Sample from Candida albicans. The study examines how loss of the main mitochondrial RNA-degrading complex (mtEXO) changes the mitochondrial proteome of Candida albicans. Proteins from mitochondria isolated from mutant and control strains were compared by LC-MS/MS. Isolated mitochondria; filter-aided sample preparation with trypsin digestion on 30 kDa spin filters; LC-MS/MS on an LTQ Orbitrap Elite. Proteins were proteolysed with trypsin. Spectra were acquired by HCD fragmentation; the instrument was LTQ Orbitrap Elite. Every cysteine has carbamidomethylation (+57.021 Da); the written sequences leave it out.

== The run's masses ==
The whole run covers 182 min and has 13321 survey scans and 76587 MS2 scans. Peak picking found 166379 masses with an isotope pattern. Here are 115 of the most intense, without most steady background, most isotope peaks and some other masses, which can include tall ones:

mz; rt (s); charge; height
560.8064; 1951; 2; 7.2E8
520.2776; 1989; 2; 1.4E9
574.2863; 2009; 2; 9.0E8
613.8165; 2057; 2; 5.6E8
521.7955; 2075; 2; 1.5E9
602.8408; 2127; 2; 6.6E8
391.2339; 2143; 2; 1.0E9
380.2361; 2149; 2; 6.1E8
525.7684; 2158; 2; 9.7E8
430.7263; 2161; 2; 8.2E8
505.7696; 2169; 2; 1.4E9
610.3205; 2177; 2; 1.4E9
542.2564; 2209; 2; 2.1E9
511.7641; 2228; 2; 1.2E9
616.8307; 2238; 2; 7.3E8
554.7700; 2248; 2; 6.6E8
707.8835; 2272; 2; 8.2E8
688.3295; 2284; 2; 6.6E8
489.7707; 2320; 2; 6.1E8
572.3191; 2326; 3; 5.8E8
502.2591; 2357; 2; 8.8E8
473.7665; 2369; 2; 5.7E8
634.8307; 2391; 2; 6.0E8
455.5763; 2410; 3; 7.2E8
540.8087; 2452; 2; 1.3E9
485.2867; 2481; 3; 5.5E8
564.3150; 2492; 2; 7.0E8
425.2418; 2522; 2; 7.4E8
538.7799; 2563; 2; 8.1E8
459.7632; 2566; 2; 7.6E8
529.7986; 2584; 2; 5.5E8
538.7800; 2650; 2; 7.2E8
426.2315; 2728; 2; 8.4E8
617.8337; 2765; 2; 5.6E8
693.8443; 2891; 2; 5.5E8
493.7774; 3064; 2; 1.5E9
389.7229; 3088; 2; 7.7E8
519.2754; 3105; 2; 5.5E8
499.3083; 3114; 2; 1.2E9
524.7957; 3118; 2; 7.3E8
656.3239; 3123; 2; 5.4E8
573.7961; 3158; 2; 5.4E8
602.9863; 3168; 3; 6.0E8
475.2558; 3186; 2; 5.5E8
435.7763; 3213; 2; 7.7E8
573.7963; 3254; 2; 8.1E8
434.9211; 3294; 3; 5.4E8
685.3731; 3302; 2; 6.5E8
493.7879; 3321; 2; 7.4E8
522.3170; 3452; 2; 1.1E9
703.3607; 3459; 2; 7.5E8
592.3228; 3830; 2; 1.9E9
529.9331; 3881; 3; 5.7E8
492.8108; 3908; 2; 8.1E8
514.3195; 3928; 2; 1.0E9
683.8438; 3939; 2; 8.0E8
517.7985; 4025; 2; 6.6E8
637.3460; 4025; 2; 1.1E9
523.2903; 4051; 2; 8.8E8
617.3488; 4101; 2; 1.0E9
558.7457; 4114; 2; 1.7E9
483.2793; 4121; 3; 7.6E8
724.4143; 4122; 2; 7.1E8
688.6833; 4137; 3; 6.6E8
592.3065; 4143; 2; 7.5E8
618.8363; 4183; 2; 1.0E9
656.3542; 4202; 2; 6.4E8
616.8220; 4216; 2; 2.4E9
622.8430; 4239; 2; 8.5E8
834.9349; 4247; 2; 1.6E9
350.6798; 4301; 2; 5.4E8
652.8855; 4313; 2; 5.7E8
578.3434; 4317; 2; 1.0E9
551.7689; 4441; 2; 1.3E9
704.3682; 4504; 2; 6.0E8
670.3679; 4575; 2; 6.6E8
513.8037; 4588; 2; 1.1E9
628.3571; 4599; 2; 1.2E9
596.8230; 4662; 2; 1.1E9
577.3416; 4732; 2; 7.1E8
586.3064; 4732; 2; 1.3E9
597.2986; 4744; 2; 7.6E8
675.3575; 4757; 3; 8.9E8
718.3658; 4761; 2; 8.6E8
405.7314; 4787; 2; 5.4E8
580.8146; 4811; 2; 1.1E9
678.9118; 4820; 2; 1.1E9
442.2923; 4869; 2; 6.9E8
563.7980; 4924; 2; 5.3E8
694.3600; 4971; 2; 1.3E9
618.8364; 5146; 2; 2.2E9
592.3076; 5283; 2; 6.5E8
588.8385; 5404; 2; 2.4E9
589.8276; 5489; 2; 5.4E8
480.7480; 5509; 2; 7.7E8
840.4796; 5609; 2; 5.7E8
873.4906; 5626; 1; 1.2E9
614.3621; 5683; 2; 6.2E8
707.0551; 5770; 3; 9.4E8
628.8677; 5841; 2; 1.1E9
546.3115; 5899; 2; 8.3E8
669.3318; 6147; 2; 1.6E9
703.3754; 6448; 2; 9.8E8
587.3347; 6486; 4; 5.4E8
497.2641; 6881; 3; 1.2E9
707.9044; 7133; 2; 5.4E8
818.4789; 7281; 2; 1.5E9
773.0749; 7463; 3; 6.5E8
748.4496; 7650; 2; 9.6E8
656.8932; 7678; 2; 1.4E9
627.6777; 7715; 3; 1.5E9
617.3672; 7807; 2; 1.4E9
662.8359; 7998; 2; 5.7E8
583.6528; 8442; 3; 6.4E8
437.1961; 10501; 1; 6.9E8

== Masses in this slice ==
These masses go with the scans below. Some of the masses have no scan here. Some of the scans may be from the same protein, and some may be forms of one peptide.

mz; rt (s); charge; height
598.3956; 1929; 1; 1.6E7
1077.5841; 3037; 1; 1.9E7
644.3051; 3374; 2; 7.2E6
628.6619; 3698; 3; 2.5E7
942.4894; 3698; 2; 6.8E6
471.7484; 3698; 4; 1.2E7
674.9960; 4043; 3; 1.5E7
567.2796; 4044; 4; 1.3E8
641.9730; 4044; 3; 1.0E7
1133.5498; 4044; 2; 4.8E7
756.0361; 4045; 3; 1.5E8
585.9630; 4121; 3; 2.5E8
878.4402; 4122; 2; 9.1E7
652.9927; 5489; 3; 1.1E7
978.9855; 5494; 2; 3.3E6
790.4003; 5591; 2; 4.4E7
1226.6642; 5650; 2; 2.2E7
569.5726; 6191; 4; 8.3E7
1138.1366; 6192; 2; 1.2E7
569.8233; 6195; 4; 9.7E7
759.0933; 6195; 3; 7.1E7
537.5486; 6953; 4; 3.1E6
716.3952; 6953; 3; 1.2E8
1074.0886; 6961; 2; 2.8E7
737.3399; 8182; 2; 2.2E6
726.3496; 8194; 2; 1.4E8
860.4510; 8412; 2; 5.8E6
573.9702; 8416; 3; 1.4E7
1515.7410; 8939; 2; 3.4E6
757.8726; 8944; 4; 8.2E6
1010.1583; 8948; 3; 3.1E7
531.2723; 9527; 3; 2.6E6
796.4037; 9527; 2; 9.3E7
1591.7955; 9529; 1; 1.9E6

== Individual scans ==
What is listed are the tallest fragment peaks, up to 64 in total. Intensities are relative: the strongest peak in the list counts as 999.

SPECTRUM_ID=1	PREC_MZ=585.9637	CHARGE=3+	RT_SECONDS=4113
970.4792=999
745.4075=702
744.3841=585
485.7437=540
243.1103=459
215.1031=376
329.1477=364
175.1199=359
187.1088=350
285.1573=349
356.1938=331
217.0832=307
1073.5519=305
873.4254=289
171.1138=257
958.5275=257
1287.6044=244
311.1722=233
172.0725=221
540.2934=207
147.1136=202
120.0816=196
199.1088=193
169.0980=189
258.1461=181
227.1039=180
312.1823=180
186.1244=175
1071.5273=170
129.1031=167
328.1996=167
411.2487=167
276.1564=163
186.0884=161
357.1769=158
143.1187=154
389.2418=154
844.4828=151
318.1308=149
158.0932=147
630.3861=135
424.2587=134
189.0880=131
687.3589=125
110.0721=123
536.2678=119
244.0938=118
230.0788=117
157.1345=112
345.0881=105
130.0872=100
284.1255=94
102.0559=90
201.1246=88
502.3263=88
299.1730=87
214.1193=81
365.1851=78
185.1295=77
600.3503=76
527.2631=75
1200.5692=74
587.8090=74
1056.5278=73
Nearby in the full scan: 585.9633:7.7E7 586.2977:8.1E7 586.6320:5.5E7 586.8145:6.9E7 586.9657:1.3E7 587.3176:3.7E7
Peptide call: IGNAISETPEGFEVHR (0.99)
Fragment assignments: y1 (175.12); y2 (312.18); y3 (411.25); y4 (540.29); y5 (687.36); y6 (744.38); y7 (873.43); y8 (970.48); y8++ (485.74); y9 (1071.53); y9++ (536.27); y10 (1200.57); y11 (1287.60); b2 (171.11); b3 (285.16); b4 (356.19); y1-NH3 (158.09); y9-H2O++ (527.26); a2 (143.12); a4 (328.20); internal AI-CO (157.13); internal GN (172.07); internal AI (185.13); internal NA (186.09); internal SE-CO (189.09); internal TP (199.11); internal IS (201.12); internal SE (217.08); internal PE (227.10); internal GNA (243.11); internal PEG (284.13); internal NAI (299.17); internal SET (318.13); immonium E (102.06); immonium H (110.07); immonium F (120.08)
Further peaks fit a co-eluting peptide: VDNVDQLIEK [z=2] - y1 (147.11); b2 (215.10); y2 (276.16); b3 (329.15); y3 (389.24); y4 (502.33); y5 (630.39); y7 (844.48); y8 (958.53); y9 (1073.55)

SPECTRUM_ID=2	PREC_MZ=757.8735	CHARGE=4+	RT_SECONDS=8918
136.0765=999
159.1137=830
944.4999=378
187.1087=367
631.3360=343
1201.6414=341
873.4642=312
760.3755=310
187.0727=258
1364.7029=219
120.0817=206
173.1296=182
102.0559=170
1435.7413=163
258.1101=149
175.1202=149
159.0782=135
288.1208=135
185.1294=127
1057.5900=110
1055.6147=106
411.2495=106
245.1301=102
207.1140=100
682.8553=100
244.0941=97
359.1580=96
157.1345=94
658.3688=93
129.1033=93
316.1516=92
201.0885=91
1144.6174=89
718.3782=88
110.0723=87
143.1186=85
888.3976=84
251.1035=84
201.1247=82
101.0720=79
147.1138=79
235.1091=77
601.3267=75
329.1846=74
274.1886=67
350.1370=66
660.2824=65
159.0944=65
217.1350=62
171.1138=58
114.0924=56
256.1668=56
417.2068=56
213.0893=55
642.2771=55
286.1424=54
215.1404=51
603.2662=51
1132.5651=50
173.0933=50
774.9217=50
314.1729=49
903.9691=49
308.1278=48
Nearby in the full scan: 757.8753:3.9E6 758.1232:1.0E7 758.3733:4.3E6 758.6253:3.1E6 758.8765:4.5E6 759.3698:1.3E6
Peptide call: SVETGEGIDYATGEALAYGSLALEGYHVR (0.99)
Fragment assignments: y1 (175.12); y2 (274.19); y3 (411.25); y5 (631.34); y6 (760.38); y7 (873.46); y8 (944.50); y9 (1057.59); y10 (1144.62); y11 (1201.64); y11++ (601.33); y12 (1364.70); y12++ (682.86); y13 (1435.74); y13++ (718.38); y14++ (774.92); b2 (187.11); b3 (316.15); b6 (603.27); b7 (660.28); b9 (888.40); b7-H2O (642.28); a2 (159.11); internal GI-CO (143.12); internal AL-CO (157.13); internal TG (159.08); internal GI (171.11); internal AT (173.09); internal SL-CO (173.13); internal AL (185.13); internal GE (187.07); internal EA (201.09); internal SL (201.12); internal YA-CO (207.11); internal YA (235.11); internal GEG (244.09); internal ALA (256.17); internal GEA (258.11); internal GID (286.14); internal ETG (288.12); internal YGS (308.13); internal EAL (314.17); internal GSLA (329.18); internal DYA (350.14); internal ATGE (359.16); immonium E (102.06); immonium H (110.07); immonium Y (136.08)

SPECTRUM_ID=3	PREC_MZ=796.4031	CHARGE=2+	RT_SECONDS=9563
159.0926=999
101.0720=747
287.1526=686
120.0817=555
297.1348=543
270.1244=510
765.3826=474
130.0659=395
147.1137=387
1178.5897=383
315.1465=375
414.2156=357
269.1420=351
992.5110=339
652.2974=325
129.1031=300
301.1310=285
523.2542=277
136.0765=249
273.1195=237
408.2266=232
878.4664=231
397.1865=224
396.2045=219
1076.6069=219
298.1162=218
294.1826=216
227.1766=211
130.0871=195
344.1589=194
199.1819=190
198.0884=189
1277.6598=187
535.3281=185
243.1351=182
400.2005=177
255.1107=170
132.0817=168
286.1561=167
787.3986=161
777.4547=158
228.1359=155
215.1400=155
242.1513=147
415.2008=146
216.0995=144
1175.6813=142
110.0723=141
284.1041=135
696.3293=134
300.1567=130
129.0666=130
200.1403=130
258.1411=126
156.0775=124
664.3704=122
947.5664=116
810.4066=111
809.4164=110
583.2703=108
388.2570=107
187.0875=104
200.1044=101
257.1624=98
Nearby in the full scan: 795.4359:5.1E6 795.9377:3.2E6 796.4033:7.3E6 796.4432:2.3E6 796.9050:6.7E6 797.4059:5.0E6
Peptide call: QWVWNILEDNFK (0.99)
Fragment assignments: y1 (147.11); y2 (294.18); y3 (408.23); y4 (523.25); y5 (652.30); y6 (765.38); y7 (878.47); y8 (992.51); y9 (1178.59); y10 (1277.66); b2 (315.15); b3 (414.22); y1-H2O (129.10); y1-NH3 (130.09); b2-H2O (297.13); b3-H2O (396.20); b3-NH3 (397.19); b4-NH3 (583.27); b5-H2O (696.33); b6-H2O (809.42); a1 (101.07); a2 (287.15); precursor-H2O++ (787.40); internal IL-CO (199.18); internal NI-CO (200.14); internal LE-CO (215.14); internal IL (227.18); internal NI (228.14); internal LE (243.14); internal WV (286.16); internal WN (301.13); internal VWN (400.20); immonium F (120.08); immonium W (159.09)
Further peaks fit a co-eluting peptide: GSQAAVEAVIEFLQK [z=2] - b3 (273.12); b4 (344.16); y3 (388.26); y4 (535.33); y5 (664.37); y6 (777.45); y8 (947.57); y9 (1076.61); y10 (1175.68)

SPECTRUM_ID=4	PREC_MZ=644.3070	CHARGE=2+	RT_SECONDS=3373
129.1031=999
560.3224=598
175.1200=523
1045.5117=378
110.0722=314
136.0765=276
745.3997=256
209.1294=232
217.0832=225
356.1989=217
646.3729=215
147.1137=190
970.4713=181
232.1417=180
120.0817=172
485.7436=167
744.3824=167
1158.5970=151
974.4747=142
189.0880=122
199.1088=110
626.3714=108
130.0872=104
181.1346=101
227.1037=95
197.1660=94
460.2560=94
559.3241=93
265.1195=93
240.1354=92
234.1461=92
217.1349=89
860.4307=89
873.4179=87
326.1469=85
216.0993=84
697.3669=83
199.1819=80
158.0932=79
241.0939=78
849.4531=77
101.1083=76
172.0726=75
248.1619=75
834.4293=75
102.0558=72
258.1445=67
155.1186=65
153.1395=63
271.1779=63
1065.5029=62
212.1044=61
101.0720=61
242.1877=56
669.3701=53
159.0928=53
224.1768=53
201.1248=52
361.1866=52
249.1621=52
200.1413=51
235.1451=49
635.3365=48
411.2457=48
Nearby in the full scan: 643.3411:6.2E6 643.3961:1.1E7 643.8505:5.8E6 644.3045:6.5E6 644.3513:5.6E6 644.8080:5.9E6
Relative to scan 1, this peptide measures about 468.27 Da lighter. Recurring here: that scan's y1, y3, y6, y7, y8 and y8++.
Peptide call: SETPEGFEVHR (0.99)
Fragment assignments: y1 (175.12); y3 (411.25); y6 (744.38); y7 (873.42); y8 (970.47); y8++ (485.74); b2 (217.08); y1-NH3 (158.09); a2 (189.09); immonium E (102.06); immonium H (110.07); immonium F (120.08)

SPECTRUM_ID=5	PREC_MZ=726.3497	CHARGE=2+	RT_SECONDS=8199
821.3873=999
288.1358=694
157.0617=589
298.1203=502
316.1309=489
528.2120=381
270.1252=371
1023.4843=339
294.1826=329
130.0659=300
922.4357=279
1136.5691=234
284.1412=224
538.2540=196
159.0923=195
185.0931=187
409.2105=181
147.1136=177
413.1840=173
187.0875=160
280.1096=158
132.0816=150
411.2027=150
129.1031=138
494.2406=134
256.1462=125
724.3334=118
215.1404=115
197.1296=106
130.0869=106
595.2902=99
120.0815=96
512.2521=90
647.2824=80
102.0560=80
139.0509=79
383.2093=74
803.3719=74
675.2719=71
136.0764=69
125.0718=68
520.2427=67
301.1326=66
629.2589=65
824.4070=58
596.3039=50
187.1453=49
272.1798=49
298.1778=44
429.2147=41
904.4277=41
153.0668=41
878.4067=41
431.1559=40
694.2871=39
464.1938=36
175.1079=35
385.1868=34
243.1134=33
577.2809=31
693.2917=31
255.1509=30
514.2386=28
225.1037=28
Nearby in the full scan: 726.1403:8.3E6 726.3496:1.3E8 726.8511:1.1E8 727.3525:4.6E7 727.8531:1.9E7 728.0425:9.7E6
Peptide call: EWLTTPWEDFK (0.99)
Fragment assignments: y1 (147.11); y2 (294.18); y3 (409.21); y4 (538.25); y5 (724.33); y6 (821.39); y7 (922.44); y8 (1023.48); y9 (1136.57); b2 (316.13); b3 (429.21); y1-H2O (129.10); y1-NH3 (130.09); y4-H2O (520.24); y6-H2O (803.37); y7-H2O (904.43); b2-H2O (298.12); a1 (102.06); a2 (288.14); internal LT-CO (187.15); internal LT-H2O (197.13); internal LT (215.14); internal PW-CO (256.15); internal PW (284.14); internal TPW (385.19); internal PWE (413.18); internal WED (431.16); internal PWED (528.21); immonium F (120.08); immonium W (159.09)

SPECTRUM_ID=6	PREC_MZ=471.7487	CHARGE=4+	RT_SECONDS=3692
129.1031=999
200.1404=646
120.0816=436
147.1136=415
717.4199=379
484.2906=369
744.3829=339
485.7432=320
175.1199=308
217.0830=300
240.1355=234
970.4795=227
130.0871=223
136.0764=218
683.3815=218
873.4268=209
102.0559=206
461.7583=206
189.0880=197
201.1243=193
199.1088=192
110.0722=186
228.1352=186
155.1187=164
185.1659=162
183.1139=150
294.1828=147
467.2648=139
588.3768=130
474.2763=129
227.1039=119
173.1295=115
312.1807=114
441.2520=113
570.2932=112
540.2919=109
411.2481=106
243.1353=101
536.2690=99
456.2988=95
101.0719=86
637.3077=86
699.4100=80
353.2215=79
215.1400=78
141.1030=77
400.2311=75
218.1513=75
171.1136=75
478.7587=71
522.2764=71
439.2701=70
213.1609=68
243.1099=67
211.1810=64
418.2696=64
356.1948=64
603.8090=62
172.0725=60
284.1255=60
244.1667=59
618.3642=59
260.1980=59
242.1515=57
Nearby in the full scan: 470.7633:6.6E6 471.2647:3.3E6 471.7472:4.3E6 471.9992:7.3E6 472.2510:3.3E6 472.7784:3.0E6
Compared with scan 1, this peptide measures about 128.10 Da heavier. Recurring here: scan 1's y2, y3, y4, y6, y7, y8, y8++ and y9++. Shifted by that mass: that scan's b4 to 484.29 (b5 here).
Peptide call: KIGNAISETPEGFEVHR (0.99)
Fragment assignments: y1 (175.12); y2 (312.18); y3 (411.25); y4 (540.29); y6 (744.38); y7 (873.43); y8 (970.48); y8++ (485.74); y9++ (536.27); b5 (484.29); y4-H2O (522.28); b3-H2O++ (141.10); b5-NH3 (467.26); a5 (456.30); internal GNA (243.11); internal PEG (284.13); internal IGNA (356.19); immonium E (102.06); immonium H (110.07); immonium F (120.08)

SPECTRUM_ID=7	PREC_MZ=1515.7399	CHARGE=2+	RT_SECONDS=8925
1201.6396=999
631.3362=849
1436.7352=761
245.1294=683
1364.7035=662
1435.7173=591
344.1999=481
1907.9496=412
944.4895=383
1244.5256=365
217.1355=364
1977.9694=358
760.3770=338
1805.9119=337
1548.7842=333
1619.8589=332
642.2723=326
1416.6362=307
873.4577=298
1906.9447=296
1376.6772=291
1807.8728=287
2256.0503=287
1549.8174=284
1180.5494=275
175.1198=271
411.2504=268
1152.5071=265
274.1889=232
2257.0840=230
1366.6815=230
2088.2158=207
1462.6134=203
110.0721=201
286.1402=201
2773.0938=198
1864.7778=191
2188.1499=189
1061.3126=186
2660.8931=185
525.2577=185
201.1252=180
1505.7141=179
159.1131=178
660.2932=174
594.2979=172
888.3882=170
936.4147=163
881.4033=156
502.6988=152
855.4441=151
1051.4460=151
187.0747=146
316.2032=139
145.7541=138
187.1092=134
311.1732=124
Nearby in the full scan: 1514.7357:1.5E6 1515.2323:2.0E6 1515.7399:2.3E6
Peptide call: SVETGEGIDYATGEALAYGSLALEGYHVR via the M+2 peak (0.99)
Fragment assignments: y1 (175.12); y2 (274.19); y3 (411.25); y5 (631.34); y6 (760.38); y7 (873.46); y8 (944.49); y11 (1201.64); y12 (1364.70); y13 (1435.72); y15 (1619.86); y17 (1805.91); y18 (1906.94); y19 (1977.97); y21 (2256.05); b2 (187.11); b7 (660.29); b9 (888.39); b10 (1051.45); y7-H2O (855.44); b7-H2O (642.27); b15-H2O (1462.61); a2 (159.11); precursor-H2O++ (1505.71); internal SL (201.13); internal GID (286.14); immonium H (110.07); y18 iso1 (1907.95)

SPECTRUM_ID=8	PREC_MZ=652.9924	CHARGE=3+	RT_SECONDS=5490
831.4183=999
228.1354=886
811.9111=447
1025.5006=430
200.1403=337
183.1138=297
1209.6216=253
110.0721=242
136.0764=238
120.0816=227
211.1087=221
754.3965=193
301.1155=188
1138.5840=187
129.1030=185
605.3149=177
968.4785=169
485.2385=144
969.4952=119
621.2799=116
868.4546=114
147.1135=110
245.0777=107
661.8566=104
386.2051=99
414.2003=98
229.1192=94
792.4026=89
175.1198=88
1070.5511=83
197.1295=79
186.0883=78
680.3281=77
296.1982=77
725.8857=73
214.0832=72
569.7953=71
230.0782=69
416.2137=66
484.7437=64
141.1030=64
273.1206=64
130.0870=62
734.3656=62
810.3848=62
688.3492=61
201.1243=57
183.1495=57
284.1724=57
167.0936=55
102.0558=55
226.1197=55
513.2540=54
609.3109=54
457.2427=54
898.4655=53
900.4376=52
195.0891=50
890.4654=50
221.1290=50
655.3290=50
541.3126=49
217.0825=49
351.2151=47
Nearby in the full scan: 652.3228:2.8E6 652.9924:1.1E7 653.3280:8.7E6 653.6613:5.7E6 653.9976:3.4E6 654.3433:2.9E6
Peptide call: (pyro)-QLIDEGTFTAEDIKEHK (0.99)
Fragment assignments: y1 (147.11); y2 (284.17); y4 (541.31); y7 (898.47); y8 (969.50); y9 (1070.55); y10++ (609.31); y12++ (688.35); y14++ (810.38); y1-H2O (129.10); y1-NH3 (130.09); a2 (197.13); immonium E (102.06); immonium H (110.07); immonium F (120.08)

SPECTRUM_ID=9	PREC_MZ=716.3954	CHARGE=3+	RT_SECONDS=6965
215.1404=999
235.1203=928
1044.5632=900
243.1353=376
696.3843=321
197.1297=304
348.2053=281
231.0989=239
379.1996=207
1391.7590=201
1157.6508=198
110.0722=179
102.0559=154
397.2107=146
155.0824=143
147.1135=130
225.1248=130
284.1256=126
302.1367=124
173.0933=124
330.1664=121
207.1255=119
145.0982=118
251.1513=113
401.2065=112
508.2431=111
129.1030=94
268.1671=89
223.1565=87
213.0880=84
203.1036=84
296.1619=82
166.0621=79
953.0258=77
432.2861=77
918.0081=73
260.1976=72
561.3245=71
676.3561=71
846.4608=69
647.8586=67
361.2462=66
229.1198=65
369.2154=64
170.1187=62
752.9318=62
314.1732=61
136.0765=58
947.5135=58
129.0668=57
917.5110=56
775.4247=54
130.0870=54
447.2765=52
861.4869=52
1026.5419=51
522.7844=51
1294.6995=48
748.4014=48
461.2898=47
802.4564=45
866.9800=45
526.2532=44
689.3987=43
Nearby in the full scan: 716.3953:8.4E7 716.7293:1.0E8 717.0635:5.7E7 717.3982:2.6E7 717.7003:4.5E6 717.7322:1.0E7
Peptide call: ELATEVLPHLPTAVDEATLK (0.99)
Fragment assignments: y1 (147.11); y2 (260.20); y3 (361.25); y4 (432.29); y5 (561.32); y6 (676.36); y7 (775.42); y8 (846.46); y9 (947.51); y10 (1044.56); y10++ (522.78); y11 (1157.65); y12 (1294.70); y12++ (647.86); y13 (1391.76); y13++ (696.38); y14++ (752.93); y15++ (802.46); y16++ (866.98); y17++ (917.51); y18++ (953.03); b2 (243.14); b3 (314.17); y1-H2O (129.10); y1-NH3 (130.09); y6-NH3++ (330.17); y10-H2O (1026.54); b2-H2O (225.12); b3-H2O (296.16); b4-H2O (397.21); b5-H2O (526.25); a1 (102.06); a2 (215.14); internal AT-CO (145.10); internal AT-H2O (155.08); internal AT (173.09); internal TE-CO (203.10); internal PH-CO (207.13); internal TE-H2O (213.09); internal HL-CO (223.16); internal EV (229.12); internal TE (231.10); internal PH (235.12); internal HL (251.15); internal ATE-H2O (284.13); internal ATE (302.14); internal LPH (348.21); internal PTAV (369.22); internal ATEV (401.21); internal VLPH (447.28); internal LPHL (461.29); immonium H (110.07); y17++ iso1 (918.01)

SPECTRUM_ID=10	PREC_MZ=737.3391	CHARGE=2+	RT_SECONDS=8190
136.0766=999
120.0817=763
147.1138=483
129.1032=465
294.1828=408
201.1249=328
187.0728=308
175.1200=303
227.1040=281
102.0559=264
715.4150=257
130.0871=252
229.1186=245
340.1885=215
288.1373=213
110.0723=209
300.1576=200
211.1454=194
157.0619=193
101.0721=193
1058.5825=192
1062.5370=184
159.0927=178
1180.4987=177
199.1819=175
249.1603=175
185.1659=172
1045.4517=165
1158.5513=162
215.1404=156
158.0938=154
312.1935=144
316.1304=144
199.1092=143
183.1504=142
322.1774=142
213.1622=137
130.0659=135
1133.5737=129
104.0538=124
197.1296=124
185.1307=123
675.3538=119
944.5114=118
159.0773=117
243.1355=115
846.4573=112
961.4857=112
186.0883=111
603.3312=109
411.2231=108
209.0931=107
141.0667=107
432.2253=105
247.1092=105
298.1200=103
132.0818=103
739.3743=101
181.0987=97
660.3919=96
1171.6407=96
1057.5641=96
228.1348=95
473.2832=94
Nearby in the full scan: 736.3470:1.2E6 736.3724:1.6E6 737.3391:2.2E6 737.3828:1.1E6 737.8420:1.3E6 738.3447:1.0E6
Peptide call: EWLTTPWEDFK with a sodium ion in place of a proton (+21.982 Da) (unlocalised) (0.40)
Fragment assignments: y1 (147.11); y2 (294.18); y9 (1158.55); b2 (316.13); b9 (1180.50); y1-H2O (129.10); y1-NH3 (130.09); b2-H2O (298.12); a1 (102.06); a2 (288.14); internal TTP (300.16); immonium F (120.08); immonium W (159.09)

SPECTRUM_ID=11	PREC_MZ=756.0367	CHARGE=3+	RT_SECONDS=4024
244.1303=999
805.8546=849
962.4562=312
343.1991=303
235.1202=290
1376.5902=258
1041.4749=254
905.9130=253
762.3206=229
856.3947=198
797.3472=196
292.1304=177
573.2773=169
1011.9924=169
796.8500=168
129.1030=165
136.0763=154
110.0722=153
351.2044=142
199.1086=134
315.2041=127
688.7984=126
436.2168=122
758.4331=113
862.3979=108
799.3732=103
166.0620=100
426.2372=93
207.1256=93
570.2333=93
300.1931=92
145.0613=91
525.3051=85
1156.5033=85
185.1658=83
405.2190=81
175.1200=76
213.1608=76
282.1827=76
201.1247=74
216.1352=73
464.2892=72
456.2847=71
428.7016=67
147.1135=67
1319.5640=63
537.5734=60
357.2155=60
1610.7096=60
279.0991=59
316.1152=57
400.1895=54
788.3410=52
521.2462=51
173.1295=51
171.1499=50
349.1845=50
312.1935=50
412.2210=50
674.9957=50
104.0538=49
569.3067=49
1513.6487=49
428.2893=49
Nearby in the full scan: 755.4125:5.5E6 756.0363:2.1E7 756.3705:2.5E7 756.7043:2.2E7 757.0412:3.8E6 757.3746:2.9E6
Peptide call: SGVVLSLPHGYDGQGPEHSSSR (0.99)
Fragment assignments: y1 (175.12); y3 (349.18); y4 (436.22); y5 (573.28); y7 (799.37); y7++ (400.19); y8 (856.39); y8++ (428.70); y10 (1041.47); y10++ (521.25); y11 (1156.50); y12 (1319.56); y13 (1376.59); y13++ (688.80); y14 (1513.65); y15 (1610.71); y15++ (805.85); y16++ (862.40); y17++ (905.91); y18++ (962.46); y19++ (1011.99); y19+++ (675.00); b2 (145.06); b3 (244.13); b4 (343.20); b5 (456.28); y15-H2O++ (796.85); y15-NH3++ (797.35); b6-H2O (525.31); a3 (216.14); a4 (315.20); a5 (428.29); internal LS-CO (173.13); internal VL-CO (185.17); internal LS (201.12); internal PH-CO (207.13); internal VL (213.16); internal PH (235.12); internal YD (279.10); internal VLS-H2O (282.18); internal VLS (300.19); internal PHGYD (570.23); immonium H (110.07); immonium Y (136.08)

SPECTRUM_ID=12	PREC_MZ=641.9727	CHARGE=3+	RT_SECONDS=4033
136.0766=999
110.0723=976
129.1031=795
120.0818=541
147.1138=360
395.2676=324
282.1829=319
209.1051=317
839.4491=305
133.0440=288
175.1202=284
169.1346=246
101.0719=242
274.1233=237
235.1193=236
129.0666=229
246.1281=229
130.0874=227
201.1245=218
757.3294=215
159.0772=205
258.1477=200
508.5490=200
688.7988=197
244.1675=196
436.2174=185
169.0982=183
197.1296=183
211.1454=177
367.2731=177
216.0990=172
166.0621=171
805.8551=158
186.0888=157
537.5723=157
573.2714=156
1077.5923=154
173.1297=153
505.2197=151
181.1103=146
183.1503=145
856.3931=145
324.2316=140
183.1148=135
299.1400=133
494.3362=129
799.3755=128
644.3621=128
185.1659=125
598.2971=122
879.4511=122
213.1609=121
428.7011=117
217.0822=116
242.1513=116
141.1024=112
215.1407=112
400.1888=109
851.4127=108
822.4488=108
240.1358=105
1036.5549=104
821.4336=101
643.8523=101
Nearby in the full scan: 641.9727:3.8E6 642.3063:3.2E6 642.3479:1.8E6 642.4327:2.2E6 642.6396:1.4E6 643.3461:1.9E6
Compared with scan 11, this peptide measures about 342.19 Da lighter. The two peak together, so the shorter may have broken off the longer in the ion source. Shared peaks include that scan's y4, y5, y7, y7++, y8, y8++, y13++ and y15++.
Peptide call: LSLPHGYDGQGPEHSSSR (0.99)
Fragment assignments: y1 (175.12); y4 (436.22); y5 (573.27); y7 (799.38); y7++ (400.19); y8 (856.39); y8++ (428.70); y13++ (688.80); y14++ (757.33); y15++ (805.86); y15+++ (537.57); b2 (201.12); b2-H2O (183.11); a2 (173.13); immonium Q (101.07); immonium H (110.07); immonium Y (136.08)

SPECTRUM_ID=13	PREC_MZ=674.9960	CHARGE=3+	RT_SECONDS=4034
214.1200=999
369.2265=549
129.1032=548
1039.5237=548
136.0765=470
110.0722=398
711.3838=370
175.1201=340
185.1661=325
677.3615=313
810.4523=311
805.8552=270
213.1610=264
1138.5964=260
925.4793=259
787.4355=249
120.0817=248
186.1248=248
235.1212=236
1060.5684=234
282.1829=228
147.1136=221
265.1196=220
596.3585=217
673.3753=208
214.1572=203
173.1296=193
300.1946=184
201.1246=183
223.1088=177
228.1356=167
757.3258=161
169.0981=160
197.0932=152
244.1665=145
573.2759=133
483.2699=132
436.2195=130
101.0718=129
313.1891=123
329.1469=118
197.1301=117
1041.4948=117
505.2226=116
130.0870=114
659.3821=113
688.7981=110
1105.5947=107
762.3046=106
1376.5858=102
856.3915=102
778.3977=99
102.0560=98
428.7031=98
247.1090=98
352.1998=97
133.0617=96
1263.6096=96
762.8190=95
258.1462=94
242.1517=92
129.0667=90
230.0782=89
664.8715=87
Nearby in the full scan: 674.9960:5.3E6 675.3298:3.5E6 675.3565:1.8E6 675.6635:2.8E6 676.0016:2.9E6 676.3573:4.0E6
Relative to scan 12, the neutral mass is about 99.07 Da heavier. The two peak together, so the shorter may have broken off the longer in the ion source. The peaks in common include scan 12's y1, y4, y5, y8, y8++, y13++, y14++ and y15++. Moved by the same mass: that scan's b2 to 300.19 (b3 here).
Peptide call: VLSLPHGYDGQGPEHSSSR (0.99)
Fragment assignments: y1 (175.12); y4 (436.22); y5 (573.28); y8 (856.39); y8++ (428.70); y13 (1376.59); y13++ (688.80); y14++ (757.33); y15++ (805.86); b2 (213.16); b3 (300.19); b10 (1039.52); b3-H2O (282.18); a2 (185.17); immonium Q (101.07); immonium E (102.06); immonium H (110.07); immonium Y (136.08)

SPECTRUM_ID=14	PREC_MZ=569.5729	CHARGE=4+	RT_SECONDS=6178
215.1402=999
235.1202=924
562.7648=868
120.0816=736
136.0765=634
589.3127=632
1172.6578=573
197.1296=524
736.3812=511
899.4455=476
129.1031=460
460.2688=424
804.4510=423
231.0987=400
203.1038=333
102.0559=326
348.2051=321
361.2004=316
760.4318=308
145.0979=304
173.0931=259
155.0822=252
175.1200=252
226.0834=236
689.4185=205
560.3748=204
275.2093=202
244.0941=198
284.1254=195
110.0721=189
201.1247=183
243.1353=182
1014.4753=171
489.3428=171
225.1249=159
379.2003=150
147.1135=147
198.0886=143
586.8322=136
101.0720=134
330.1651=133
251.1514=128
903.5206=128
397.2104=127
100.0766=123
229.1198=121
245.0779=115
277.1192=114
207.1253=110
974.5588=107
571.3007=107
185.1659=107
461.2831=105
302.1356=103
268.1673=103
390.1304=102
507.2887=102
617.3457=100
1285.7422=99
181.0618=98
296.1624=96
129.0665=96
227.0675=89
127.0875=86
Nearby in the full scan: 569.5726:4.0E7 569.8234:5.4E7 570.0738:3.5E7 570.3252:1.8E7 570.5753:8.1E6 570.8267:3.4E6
Compared with scan 9, this peptide measures about 128.10 Da heavier. The peaks in common include that scan's b2 and y1. Moved by the same mass: scan 9's y3 to 489.34 (y4 here), y4 to 560.37 (y5 here), y5 to 689.42 (y6 here), y6 to 804.45 (y7 here), y7 to 903.52 (y8 here).
Peptide call: ELATEVLPHLPTAVDEATLKK (0.99)
Fragment assignments: y1 (147.11); y2 (275.21); y4 (489.34); y5 (560.37); y6 (689.42); y7 (804.45); y8 (903.52); y9 (974.56); y11 (1172.66); y11++ (586.83); y12 (1285.74); y14++ (760.43); y14+++ (507.29); b2 (243.14); y1-H2O (129.10); b2-H2O (225.12); b3-H2O (296.16); b4-H2O (397.21); a1 (102.06); a2 (215.14); internal ATE-H2O (284.13); internal ATE (302.14); internal TEV (330.17); internal LPH (348.21); internal PHLPTA (617.35); immonium H (110.07)

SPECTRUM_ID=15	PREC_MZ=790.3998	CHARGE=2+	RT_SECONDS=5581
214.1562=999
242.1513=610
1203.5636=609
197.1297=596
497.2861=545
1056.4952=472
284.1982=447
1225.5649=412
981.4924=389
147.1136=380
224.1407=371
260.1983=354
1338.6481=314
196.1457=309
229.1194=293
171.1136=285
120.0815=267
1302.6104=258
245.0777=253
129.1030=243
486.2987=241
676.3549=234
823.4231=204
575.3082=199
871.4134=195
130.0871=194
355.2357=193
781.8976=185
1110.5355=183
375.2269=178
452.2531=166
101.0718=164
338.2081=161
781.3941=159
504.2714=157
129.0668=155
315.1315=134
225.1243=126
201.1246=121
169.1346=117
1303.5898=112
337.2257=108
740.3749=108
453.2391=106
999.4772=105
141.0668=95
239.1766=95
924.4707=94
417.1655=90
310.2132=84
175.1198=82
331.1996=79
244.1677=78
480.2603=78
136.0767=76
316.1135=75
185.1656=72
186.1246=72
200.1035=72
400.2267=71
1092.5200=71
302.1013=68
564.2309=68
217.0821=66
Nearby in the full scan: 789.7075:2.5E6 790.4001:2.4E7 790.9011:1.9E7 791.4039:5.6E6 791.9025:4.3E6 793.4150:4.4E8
Peptide call: QLIDEGTFTAEDIK (0.99)
Fragment assignments: y1 (147.11); y2 (260.20); y3 (375.23); y4 (504.27); y5 (575.31); y6 (676.35); y7 (823.42); y8 (924.47); y9 (981.49); y10 (1110.54); y11 (1225.56); y12 (1338.65); b2 (242.15); b3 (355.24); y1-H2O (129.10); y1-NH3 (130.09); y10-H2O (1092.52); b2-H2O (224.14); b2-NH3 (225.12); b3-H2O (337.23); b3-NH3 (338.21); b4-H2O (452.25); b4-NH3 (453.24); a1 (101.07); a2 (214.16); precursor-H2O++ (781.39); internal ID-CO (201.12); internal DE-CO (217.08); internal ID (229.12); internal DE (245.08); internal DEG (302.10); internal AED (316.11); internal TAED (417.17); immonium F (120.08); precursor-H2O++ iso1 (781.90)

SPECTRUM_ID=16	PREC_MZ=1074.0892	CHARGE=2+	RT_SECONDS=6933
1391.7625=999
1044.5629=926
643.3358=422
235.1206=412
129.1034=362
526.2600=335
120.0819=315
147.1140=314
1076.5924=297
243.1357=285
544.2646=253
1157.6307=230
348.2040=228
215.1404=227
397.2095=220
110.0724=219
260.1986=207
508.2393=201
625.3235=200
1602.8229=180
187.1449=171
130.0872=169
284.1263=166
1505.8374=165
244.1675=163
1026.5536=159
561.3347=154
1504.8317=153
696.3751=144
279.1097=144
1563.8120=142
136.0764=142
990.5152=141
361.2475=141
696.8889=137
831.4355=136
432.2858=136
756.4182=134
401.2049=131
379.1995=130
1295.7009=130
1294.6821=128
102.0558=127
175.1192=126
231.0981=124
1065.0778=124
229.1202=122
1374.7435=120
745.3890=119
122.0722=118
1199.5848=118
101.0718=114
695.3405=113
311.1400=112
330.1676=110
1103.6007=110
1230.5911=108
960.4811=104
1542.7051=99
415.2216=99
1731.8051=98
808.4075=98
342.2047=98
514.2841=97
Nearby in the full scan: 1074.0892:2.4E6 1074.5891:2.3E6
Same neutral mass as scan 9, at another charge. Recurring here: that scan's y2, y3, y4, y5, y10, y11, y13 and y13++.
Peptide call: ELATEVLPHLPTAVDEATLK (0.99)
Fragment assignments: y1 (147.11); y2 (260.20); y3 (361.25); y4 (432.29); y5 (561.33); y10 (1044.56); y11 (1157.63); y13 (1391.76); y13++ (696.38); y14 (1504.83); b2 (243.14); b4 (415.22); b5 (544.26); b6 (643.34); b7 (756.42); b10 (1103.60); y1-H2O (129.10); y1-NH3 (130.09); y10-H2O (1026.55); y13-NH3 (1374.74); b4-H2O (397.21); b5-H2O (526.26); b6-H2O (625.32); a1 (102.06); a2 (215.14); precursor-H2O++ (1065.08); internal EV (229.12); internal TE (231.10); internal PH (235.12); internal TEV (330.17); internal EVL (342.20); internal LPH (348.20); internal ATEV (401.20); immonium H (110.07); y14 iso1 (1505.84)

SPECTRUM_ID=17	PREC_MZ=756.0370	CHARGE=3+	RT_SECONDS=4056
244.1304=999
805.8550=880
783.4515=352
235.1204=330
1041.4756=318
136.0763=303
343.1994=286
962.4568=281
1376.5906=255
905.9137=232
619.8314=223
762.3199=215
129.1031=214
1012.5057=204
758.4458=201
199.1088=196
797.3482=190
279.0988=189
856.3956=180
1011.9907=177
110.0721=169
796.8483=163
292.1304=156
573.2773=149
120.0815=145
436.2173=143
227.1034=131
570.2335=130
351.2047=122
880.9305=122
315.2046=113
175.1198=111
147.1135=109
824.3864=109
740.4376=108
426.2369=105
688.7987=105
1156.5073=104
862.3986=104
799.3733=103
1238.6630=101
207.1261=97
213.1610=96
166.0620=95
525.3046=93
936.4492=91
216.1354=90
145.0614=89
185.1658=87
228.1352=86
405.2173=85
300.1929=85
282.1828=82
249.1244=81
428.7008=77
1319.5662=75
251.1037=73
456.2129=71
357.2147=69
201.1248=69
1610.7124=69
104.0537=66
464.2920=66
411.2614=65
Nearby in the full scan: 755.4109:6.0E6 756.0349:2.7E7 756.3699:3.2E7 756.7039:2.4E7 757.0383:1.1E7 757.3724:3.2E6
The same precursor as scan 11. Shared peaks include that scan's y13, y13++, y15, y15++, y16++, y17++, y18++ and y19++.
Peptide call: SGVVLSLPHGYDGQGPEHSSSR (0.99)
Fragment assignments: y1 (175.12); y4 (436.22); y5 (573.28); y7 (799.37); y8 (856.40); y8++ (428.70); y10 (1041.48); y11 (1156.51); y12 (1319.57); y13 (1376.59); y13++ (688.80); y15 (1610.71); y15++ (805.86); y16++ (862.40); y17++ (905.91); y18++ (962.46); y19++ (1011.99); b2 (145.06); b3 (244.13); b4 (343.20); y15-H2O++ (796.85); y15-NH3++ (797.35); b6-H2O (525.30); a3 (216.14); a4 (315.20); internal VL-CO (185.17); internal PE-CO (199.11); internal LS (201.12); internal PH-CO (207.13); internal VL (213.16); internal PE (227.10); internal PH (235.12); internal YD-CO (251.10); internal YD (279.10); internal VLS-H2O (282.18); internal VLS (300.19); internal LSLP (411.26); internal PHGYD (570.23); immonium H (110.07); immonium Y (136.08)

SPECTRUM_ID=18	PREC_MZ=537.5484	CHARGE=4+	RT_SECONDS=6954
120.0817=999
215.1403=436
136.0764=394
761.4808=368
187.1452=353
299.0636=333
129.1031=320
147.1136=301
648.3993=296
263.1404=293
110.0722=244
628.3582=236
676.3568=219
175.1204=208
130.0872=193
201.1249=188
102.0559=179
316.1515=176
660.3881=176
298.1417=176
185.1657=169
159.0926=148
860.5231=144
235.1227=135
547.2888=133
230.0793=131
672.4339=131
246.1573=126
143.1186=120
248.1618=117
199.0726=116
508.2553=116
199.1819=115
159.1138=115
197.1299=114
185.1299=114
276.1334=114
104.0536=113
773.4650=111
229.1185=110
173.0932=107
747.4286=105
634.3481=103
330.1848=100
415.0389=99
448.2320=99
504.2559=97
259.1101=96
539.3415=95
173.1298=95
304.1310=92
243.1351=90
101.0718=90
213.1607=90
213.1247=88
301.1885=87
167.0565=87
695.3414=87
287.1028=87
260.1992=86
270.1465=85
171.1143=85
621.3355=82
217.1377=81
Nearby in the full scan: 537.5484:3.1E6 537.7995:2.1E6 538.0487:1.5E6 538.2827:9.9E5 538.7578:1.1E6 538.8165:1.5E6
Same neutral mass as scan 9, at another charge and at about the same time. The peaks in common include that scan's b2, y1, y2 and y6.
Peptide call: ELATEVLPHLPTAVDEATLK (0.60)
Fragment assignments: y1 (147.11); y2 (260.20); y6 (676.36); b2 (243.14); y1-H2O (129.10); y1-NH3 (130.09); a1 (102.06); a2 (215.14); immonium H (110.07)

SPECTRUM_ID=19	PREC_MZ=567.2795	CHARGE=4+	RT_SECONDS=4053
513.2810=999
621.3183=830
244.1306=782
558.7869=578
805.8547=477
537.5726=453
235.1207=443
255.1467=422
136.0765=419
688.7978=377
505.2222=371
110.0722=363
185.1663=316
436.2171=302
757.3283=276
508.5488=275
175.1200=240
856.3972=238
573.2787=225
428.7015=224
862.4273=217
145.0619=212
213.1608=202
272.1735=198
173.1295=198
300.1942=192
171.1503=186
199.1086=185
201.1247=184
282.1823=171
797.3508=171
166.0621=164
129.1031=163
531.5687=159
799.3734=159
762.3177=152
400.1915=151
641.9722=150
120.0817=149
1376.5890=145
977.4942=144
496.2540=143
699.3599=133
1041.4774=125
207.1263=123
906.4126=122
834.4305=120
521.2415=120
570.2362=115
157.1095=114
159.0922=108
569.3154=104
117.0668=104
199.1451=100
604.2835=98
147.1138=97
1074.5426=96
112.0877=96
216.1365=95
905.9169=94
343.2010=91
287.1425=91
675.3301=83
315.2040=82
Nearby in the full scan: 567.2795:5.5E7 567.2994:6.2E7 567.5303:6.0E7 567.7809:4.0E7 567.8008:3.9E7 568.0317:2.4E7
Same neutral mass as scan 17, at another charge and at about the same time. The peaks in common include scan 17's y7, y8, y8++, y10, y13, y13++, y15++ and y17++.
Peptide call: SGVVLSLPHGYDGQGPEHSSSR (0.99)
Fragment assignments: y1 (175.12); y4 (436.22); y5 (573.28); y5++ (287.14); y7 (799.37); y7++ (400.19); y8 (856.40); y8++ (428.70); y10 (1041.48); y10++ (521.24); y13 (1376.59); y13++ (688.80); y14++ (757.33); y14+++ (505.22); y15++ (805.85); y15+++ (537.57); y17++ (905.92); y17+++ (604.28); y18+++ (641.97); b2 (145.06); b3 (244.13); b4 (343.20); y1-H2O (157.11); a2 (117.07); a3 (216.14); a4 (315.20); internal VV-CO (171.15); internal LS-CO (173.13); internal VL-CO (185.17); internal VV (199.15); internal LS (201.12); internal PH-CO (207.13); internal VL (213.16); internal PH (235.12); internal VLS-H2O (282.18); internal VLS (300.19); internal PHGYD (570.24); immonium H (110.07); immonium R-NH3 (112.09); immonium Y (136.08); y17++ iso1 (906.41)
Further peaks fit a co-eluting peptide: RGALDWYPR [z=2] - y2 (272.17); b5 (513.28); y4 (621.32); b6 (699.36); b7 (862.43); y8 (977.49)

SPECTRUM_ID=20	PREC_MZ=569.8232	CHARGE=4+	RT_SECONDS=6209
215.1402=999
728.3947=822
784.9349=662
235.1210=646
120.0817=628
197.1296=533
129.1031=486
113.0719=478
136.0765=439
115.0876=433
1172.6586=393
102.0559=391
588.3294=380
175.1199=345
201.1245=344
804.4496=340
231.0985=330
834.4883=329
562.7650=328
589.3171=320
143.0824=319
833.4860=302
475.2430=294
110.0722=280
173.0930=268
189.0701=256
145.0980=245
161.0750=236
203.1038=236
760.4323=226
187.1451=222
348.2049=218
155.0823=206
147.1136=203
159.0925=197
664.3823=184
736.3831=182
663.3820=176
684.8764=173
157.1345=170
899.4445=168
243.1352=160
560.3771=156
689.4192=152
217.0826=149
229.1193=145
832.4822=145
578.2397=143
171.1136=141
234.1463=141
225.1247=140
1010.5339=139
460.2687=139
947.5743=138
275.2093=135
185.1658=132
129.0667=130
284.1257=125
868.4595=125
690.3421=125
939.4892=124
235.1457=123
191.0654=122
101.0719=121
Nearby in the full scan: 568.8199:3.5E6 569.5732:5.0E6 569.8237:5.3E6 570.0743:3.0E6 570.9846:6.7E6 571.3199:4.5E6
Peptide call: ELATEVLPHLPTAVDEATLKK via the M+1 peak (0.90)
Fragment assignments: y1 (147.11); y2 (275.21); y5 (560.38); y6 (689.42); y7 (804.45); y11 (1172.66); y14++ (760.43); b2 (243.14); y1-H2O (129.10); b2-H2O (225.12); a1 (102.06); a2 (215.14); internal LPH (348.20); immonium H (110.07)

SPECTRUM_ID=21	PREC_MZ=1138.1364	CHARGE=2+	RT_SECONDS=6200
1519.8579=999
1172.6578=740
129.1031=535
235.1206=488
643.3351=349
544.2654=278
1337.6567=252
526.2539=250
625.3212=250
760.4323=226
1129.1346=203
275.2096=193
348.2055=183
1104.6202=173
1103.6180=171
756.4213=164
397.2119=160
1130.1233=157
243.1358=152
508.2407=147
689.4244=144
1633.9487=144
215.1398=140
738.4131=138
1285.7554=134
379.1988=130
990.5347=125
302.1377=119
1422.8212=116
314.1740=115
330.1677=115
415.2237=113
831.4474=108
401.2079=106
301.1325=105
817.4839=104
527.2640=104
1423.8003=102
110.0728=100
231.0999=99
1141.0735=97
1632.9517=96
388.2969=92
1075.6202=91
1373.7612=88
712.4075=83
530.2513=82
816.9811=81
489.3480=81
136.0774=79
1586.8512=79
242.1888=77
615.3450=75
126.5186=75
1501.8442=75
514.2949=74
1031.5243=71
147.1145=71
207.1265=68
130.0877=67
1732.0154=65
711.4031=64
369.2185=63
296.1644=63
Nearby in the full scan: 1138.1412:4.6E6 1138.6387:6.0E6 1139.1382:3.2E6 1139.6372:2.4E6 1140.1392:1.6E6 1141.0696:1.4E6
Same neutral mass as scan 14, in a different charge state and at about the same time. The peaks in common include that scan's b2, y1, y2, y4, y6, y11, y12 and y14++.
Peptide call: ELATEVLPHLPTAVDEATLKK (0.99)
Fragment assignments: y1 (147.11); y2 (275.21); y3 (388.30); y4 (489.35); y6 (689.42); y10 (1075.62); y11 (1172.66); y12 (1285.76); y13 (1422.82); y14 (1519.86); y14++ (760.43); y15 (1632.95); y15++ (816.98); y16 (1732.02); b2 (243.14); b3 (314.17); b4 (415.22); b5 (544.27); b6 (643.34); b7 (756.42); b9 (990.53); b10 (1103.62); b15 (1586.85); y1-H2O (129.10); y1-NH3 (130.09); y14-H2O (1501.84); b3-H2O (296.16); b4-H2O (397.21); b5-H2O (526.25); b6-H2O (625.32); b7-H2O (738.41); a2 (215.14); a6 (615.35); precursor-H2O++ (1129.13); internal PH-CO (207.13); internal TE (231.10); internal PH (235.12); internal LK (242.19); internal ATE (302.14); internal TEV (330.17); internal LPH (348.21); internal PTAV (369.22); internal ATEV (401.21); immonium H (110.07); y15++ iso1 (817.48); b10 iso1 (1104.62); y15 iso1 (1633.95)

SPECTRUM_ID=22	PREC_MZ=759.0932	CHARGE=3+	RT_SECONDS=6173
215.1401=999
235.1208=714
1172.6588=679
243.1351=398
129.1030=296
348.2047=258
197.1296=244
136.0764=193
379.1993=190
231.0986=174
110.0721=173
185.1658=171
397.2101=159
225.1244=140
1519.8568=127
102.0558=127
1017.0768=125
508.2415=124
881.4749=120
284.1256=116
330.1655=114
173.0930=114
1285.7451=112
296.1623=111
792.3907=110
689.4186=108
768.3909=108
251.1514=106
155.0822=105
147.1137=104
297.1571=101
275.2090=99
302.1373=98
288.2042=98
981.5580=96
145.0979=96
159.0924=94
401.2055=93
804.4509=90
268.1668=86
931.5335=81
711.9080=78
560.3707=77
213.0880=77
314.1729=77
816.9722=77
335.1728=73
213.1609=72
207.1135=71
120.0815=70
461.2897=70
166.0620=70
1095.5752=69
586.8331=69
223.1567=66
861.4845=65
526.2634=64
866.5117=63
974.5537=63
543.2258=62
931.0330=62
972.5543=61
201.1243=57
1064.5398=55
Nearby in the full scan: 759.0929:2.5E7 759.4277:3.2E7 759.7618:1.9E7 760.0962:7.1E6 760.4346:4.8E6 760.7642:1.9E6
Same neutral mass as scan 21, at another charge and at about the same time. The peaks in common include that scan's b3, y1, y2, y6, y11, y12, y14 and y15++.
Peptide call: ELATEVLPHLPTAVDEATLKK (0.99)
Fragment assignments: y1 (147.11); y2 (275.21); y6 (689.42); y7 (804.45); y9 (974.55); y11 (1172.66); y11++ (586.83); y12 (1285.75); y13++ (711.91); y14 (1519.86); y15++ (816.97); y16++ (866.51); y17++ (931.03); y18++ (981.56); y19++ (1017.08); b2 (243.14); b3 (314.17); y1-H2O (129.10); y18-H2O++ (972.55); b2-H2O (225.12); b3-H2O (296.16); b4-H2O (397.21); a1 (102.06); a2 (215.14); internal AT-CO (145.10); internal AT-H2O (155.08); internal AT (173.09); internal VL-CO (185.17); internal TE-H2O (213.09); internal VL (213.16); internal HL-CO (223.16); internal TE (231.10); internal PH (235.12); internal HL (251.15); internal ATE-H2O (284.13); internal ATE (302.14); internal TEV (330.17); internal LPH (348.20); internal ATEV (401.21); internal LPHL (461.29); immonium H (110.07); y17++ iso1 (931.53)

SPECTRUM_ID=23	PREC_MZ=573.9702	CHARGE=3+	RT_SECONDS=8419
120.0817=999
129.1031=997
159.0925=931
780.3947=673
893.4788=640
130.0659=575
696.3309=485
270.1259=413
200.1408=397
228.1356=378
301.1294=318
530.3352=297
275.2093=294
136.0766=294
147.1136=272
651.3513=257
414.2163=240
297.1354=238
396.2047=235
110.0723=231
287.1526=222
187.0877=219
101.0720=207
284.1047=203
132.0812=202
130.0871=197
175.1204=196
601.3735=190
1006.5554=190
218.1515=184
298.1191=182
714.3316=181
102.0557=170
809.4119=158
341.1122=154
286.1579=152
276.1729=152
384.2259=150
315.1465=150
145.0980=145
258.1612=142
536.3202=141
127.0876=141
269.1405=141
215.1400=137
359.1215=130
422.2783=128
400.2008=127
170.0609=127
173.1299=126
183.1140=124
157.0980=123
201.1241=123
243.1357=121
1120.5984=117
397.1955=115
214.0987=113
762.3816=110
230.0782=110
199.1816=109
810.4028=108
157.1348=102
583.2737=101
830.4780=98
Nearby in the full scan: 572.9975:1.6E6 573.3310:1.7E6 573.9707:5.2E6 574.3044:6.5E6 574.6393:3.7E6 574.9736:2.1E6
Against scan 3, this peptide measures about 128.10 Da heavier. Shared peaks include scan 3's b2, b3 and y1. Shifted by that mass: that scan's y2 to 422.28 (y3 here), y3 to 536.32 (y4 here), y4 to 651.35 (y5 here), y5 to 780.39 (y6 here), y6 to 893.48 (y7 here).
Peptide call: QWVWNILEDNFKK (0.99)
Fragment assignments: y1 (147.11); y2 (275.21); y3 (422.28); y4 (536.32); y5 (651.35); y6 (780.39); y7 (893.48); y8 (1006.56); y9 (1120.60); b2 (315.15); b3 (414.22); b5 (714.33); y1-H2O (129.10); y1-NH3 (130.09); y6-H2O (762.38); b2-H2O (297.14); b2-NH3 (298.12); b3-H2O (396.20); b4-NH3 (583.27); b5-H2O (696.33); b6-H2O (809.41); b6-NH3 (810.40); a1 (101.07); a2 (287.15); internal NI-CO (200.14); internal LE-CO (215.14); internal NI (228.14); internal DN (230.08); internal LE (243.14); internal WV-CO (258.16); internal FK (276.17); internal WV (286.16); internal WN (301.13); internal EDN-H2O (341.11); internal EDN (359.12); internal VWN (400.20); immonium E (102.06); immonium F (120.08); immonium W (159.09)
Further peaks fit a co-eluting peptide: GVINIVSGFGATAGAAIAK [z=3] - b2 (157.10); y2 (218.15); b4 (384.23); y6 (530.34); y7 (601.37); y10 (830.48)

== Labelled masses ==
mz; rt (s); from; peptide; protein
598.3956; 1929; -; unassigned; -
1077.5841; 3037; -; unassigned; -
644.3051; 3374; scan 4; SETPEGFEVHR; KGD1
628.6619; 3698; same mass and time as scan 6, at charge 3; KIGNAISETPEGFEVHR; KGD1
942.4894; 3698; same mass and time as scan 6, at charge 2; KIGNAISETPEGFEVHR; KGD1
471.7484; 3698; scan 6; KIGNAISETPEGFEVHR; KGD1
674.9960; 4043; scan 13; VLSLPHGYDGQGPEHSSSR; KGD1
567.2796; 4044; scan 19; SGVVLSLPHGYDGQGPEHSSSR; KGD1
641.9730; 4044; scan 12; LSLPHGYDGQGPEHSSSR; KGD1
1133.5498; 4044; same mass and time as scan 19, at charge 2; SGVVLSLPHGYDGQGPEHSSSR; KGD1
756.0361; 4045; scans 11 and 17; SGVVLSLPHGYDGQGPEHSSSR; KGD1
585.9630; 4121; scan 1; IGNAISETPEGFEVHR; KGD1
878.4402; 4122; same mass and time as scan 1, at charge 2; IGNAISETPEGFEVHR; KGD1
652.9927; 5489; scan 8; (pyro)-QLIDEGTFTAEDIKEHK; KGD1
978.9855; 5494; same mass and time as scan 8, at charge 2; (pyro)-QLIDEGTFTAEDIKEHK; KGD1
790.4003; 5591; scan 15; QLIDEGTFTAEDIK; KGD1
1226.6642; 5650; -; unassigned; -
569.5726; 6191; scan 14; ELATEVLPHLPTAVDEATLKK; KGD1
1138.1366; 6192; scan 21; ELATEVLPHLPTAVDEATLKK; KGD1
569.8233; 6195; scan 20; ELATEVLPHLPTAVDEATLKK via the M+1 peak; KGD1
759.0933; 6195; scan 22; ELATEVLPHLPTAVDEATLKK; KGD1
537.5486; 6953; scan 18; ELATEVLPHLPTAVDEATLK (uncertain); KGD1, if the peptide is right
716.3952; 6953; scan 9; ELATEVLPHLPTAVDEATLK; KGD1
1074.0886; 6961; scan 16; ELATEVLPHLPTAVDEATLK; KGD1
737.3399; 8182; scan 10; EWLTTPWEDFK with a sodium ion in place of a proton (+21.982 Da); the site is not settled (only a guess); KGD1, if the peptide is right
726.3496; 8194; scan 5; EWLTTPWEDFK; KGD1
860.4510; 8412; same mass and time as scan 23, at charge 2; QWVWNILEDNFKK; KGD1
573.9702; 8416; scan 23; QWVWNILEDNFKK; KGD1
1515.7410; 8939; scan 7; SVETGEGIDYATGEALAYGSLALEGYHVR via the M+2 peak; KGD1
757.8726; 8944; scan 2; SVETGEGIDYATGEALAYGSLALEGYHVR; KGD1
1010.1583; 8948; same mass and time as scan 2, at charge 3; SVETGEGIDYATGEALAYGSLALEGYHVR; KGD1
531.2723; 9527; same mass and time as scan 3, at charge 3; QWVWNILEDNFK; KGD1
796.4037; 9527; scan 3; QWVWNILEDNFK; KGD1
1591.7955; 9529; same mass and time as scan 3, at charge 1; QWVWNILEDNFK; KGD1

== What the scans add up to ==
- Scans 1, 2, 3, 4, 5, 6, 7, 8, 9, 11, 12, 13, 14, 15, 16, 17, 19, 20, 21, 22 and 23: 14 peptides of 2-oxoglutarate dehydrogenase, mitochondrial (KGD1, A0A1D8PJ26). These scans cover residues 525-554, 564-574, 578-614, 626-654 and 754-775 of its 996 residues. Scans 10 and 18 may belong here too.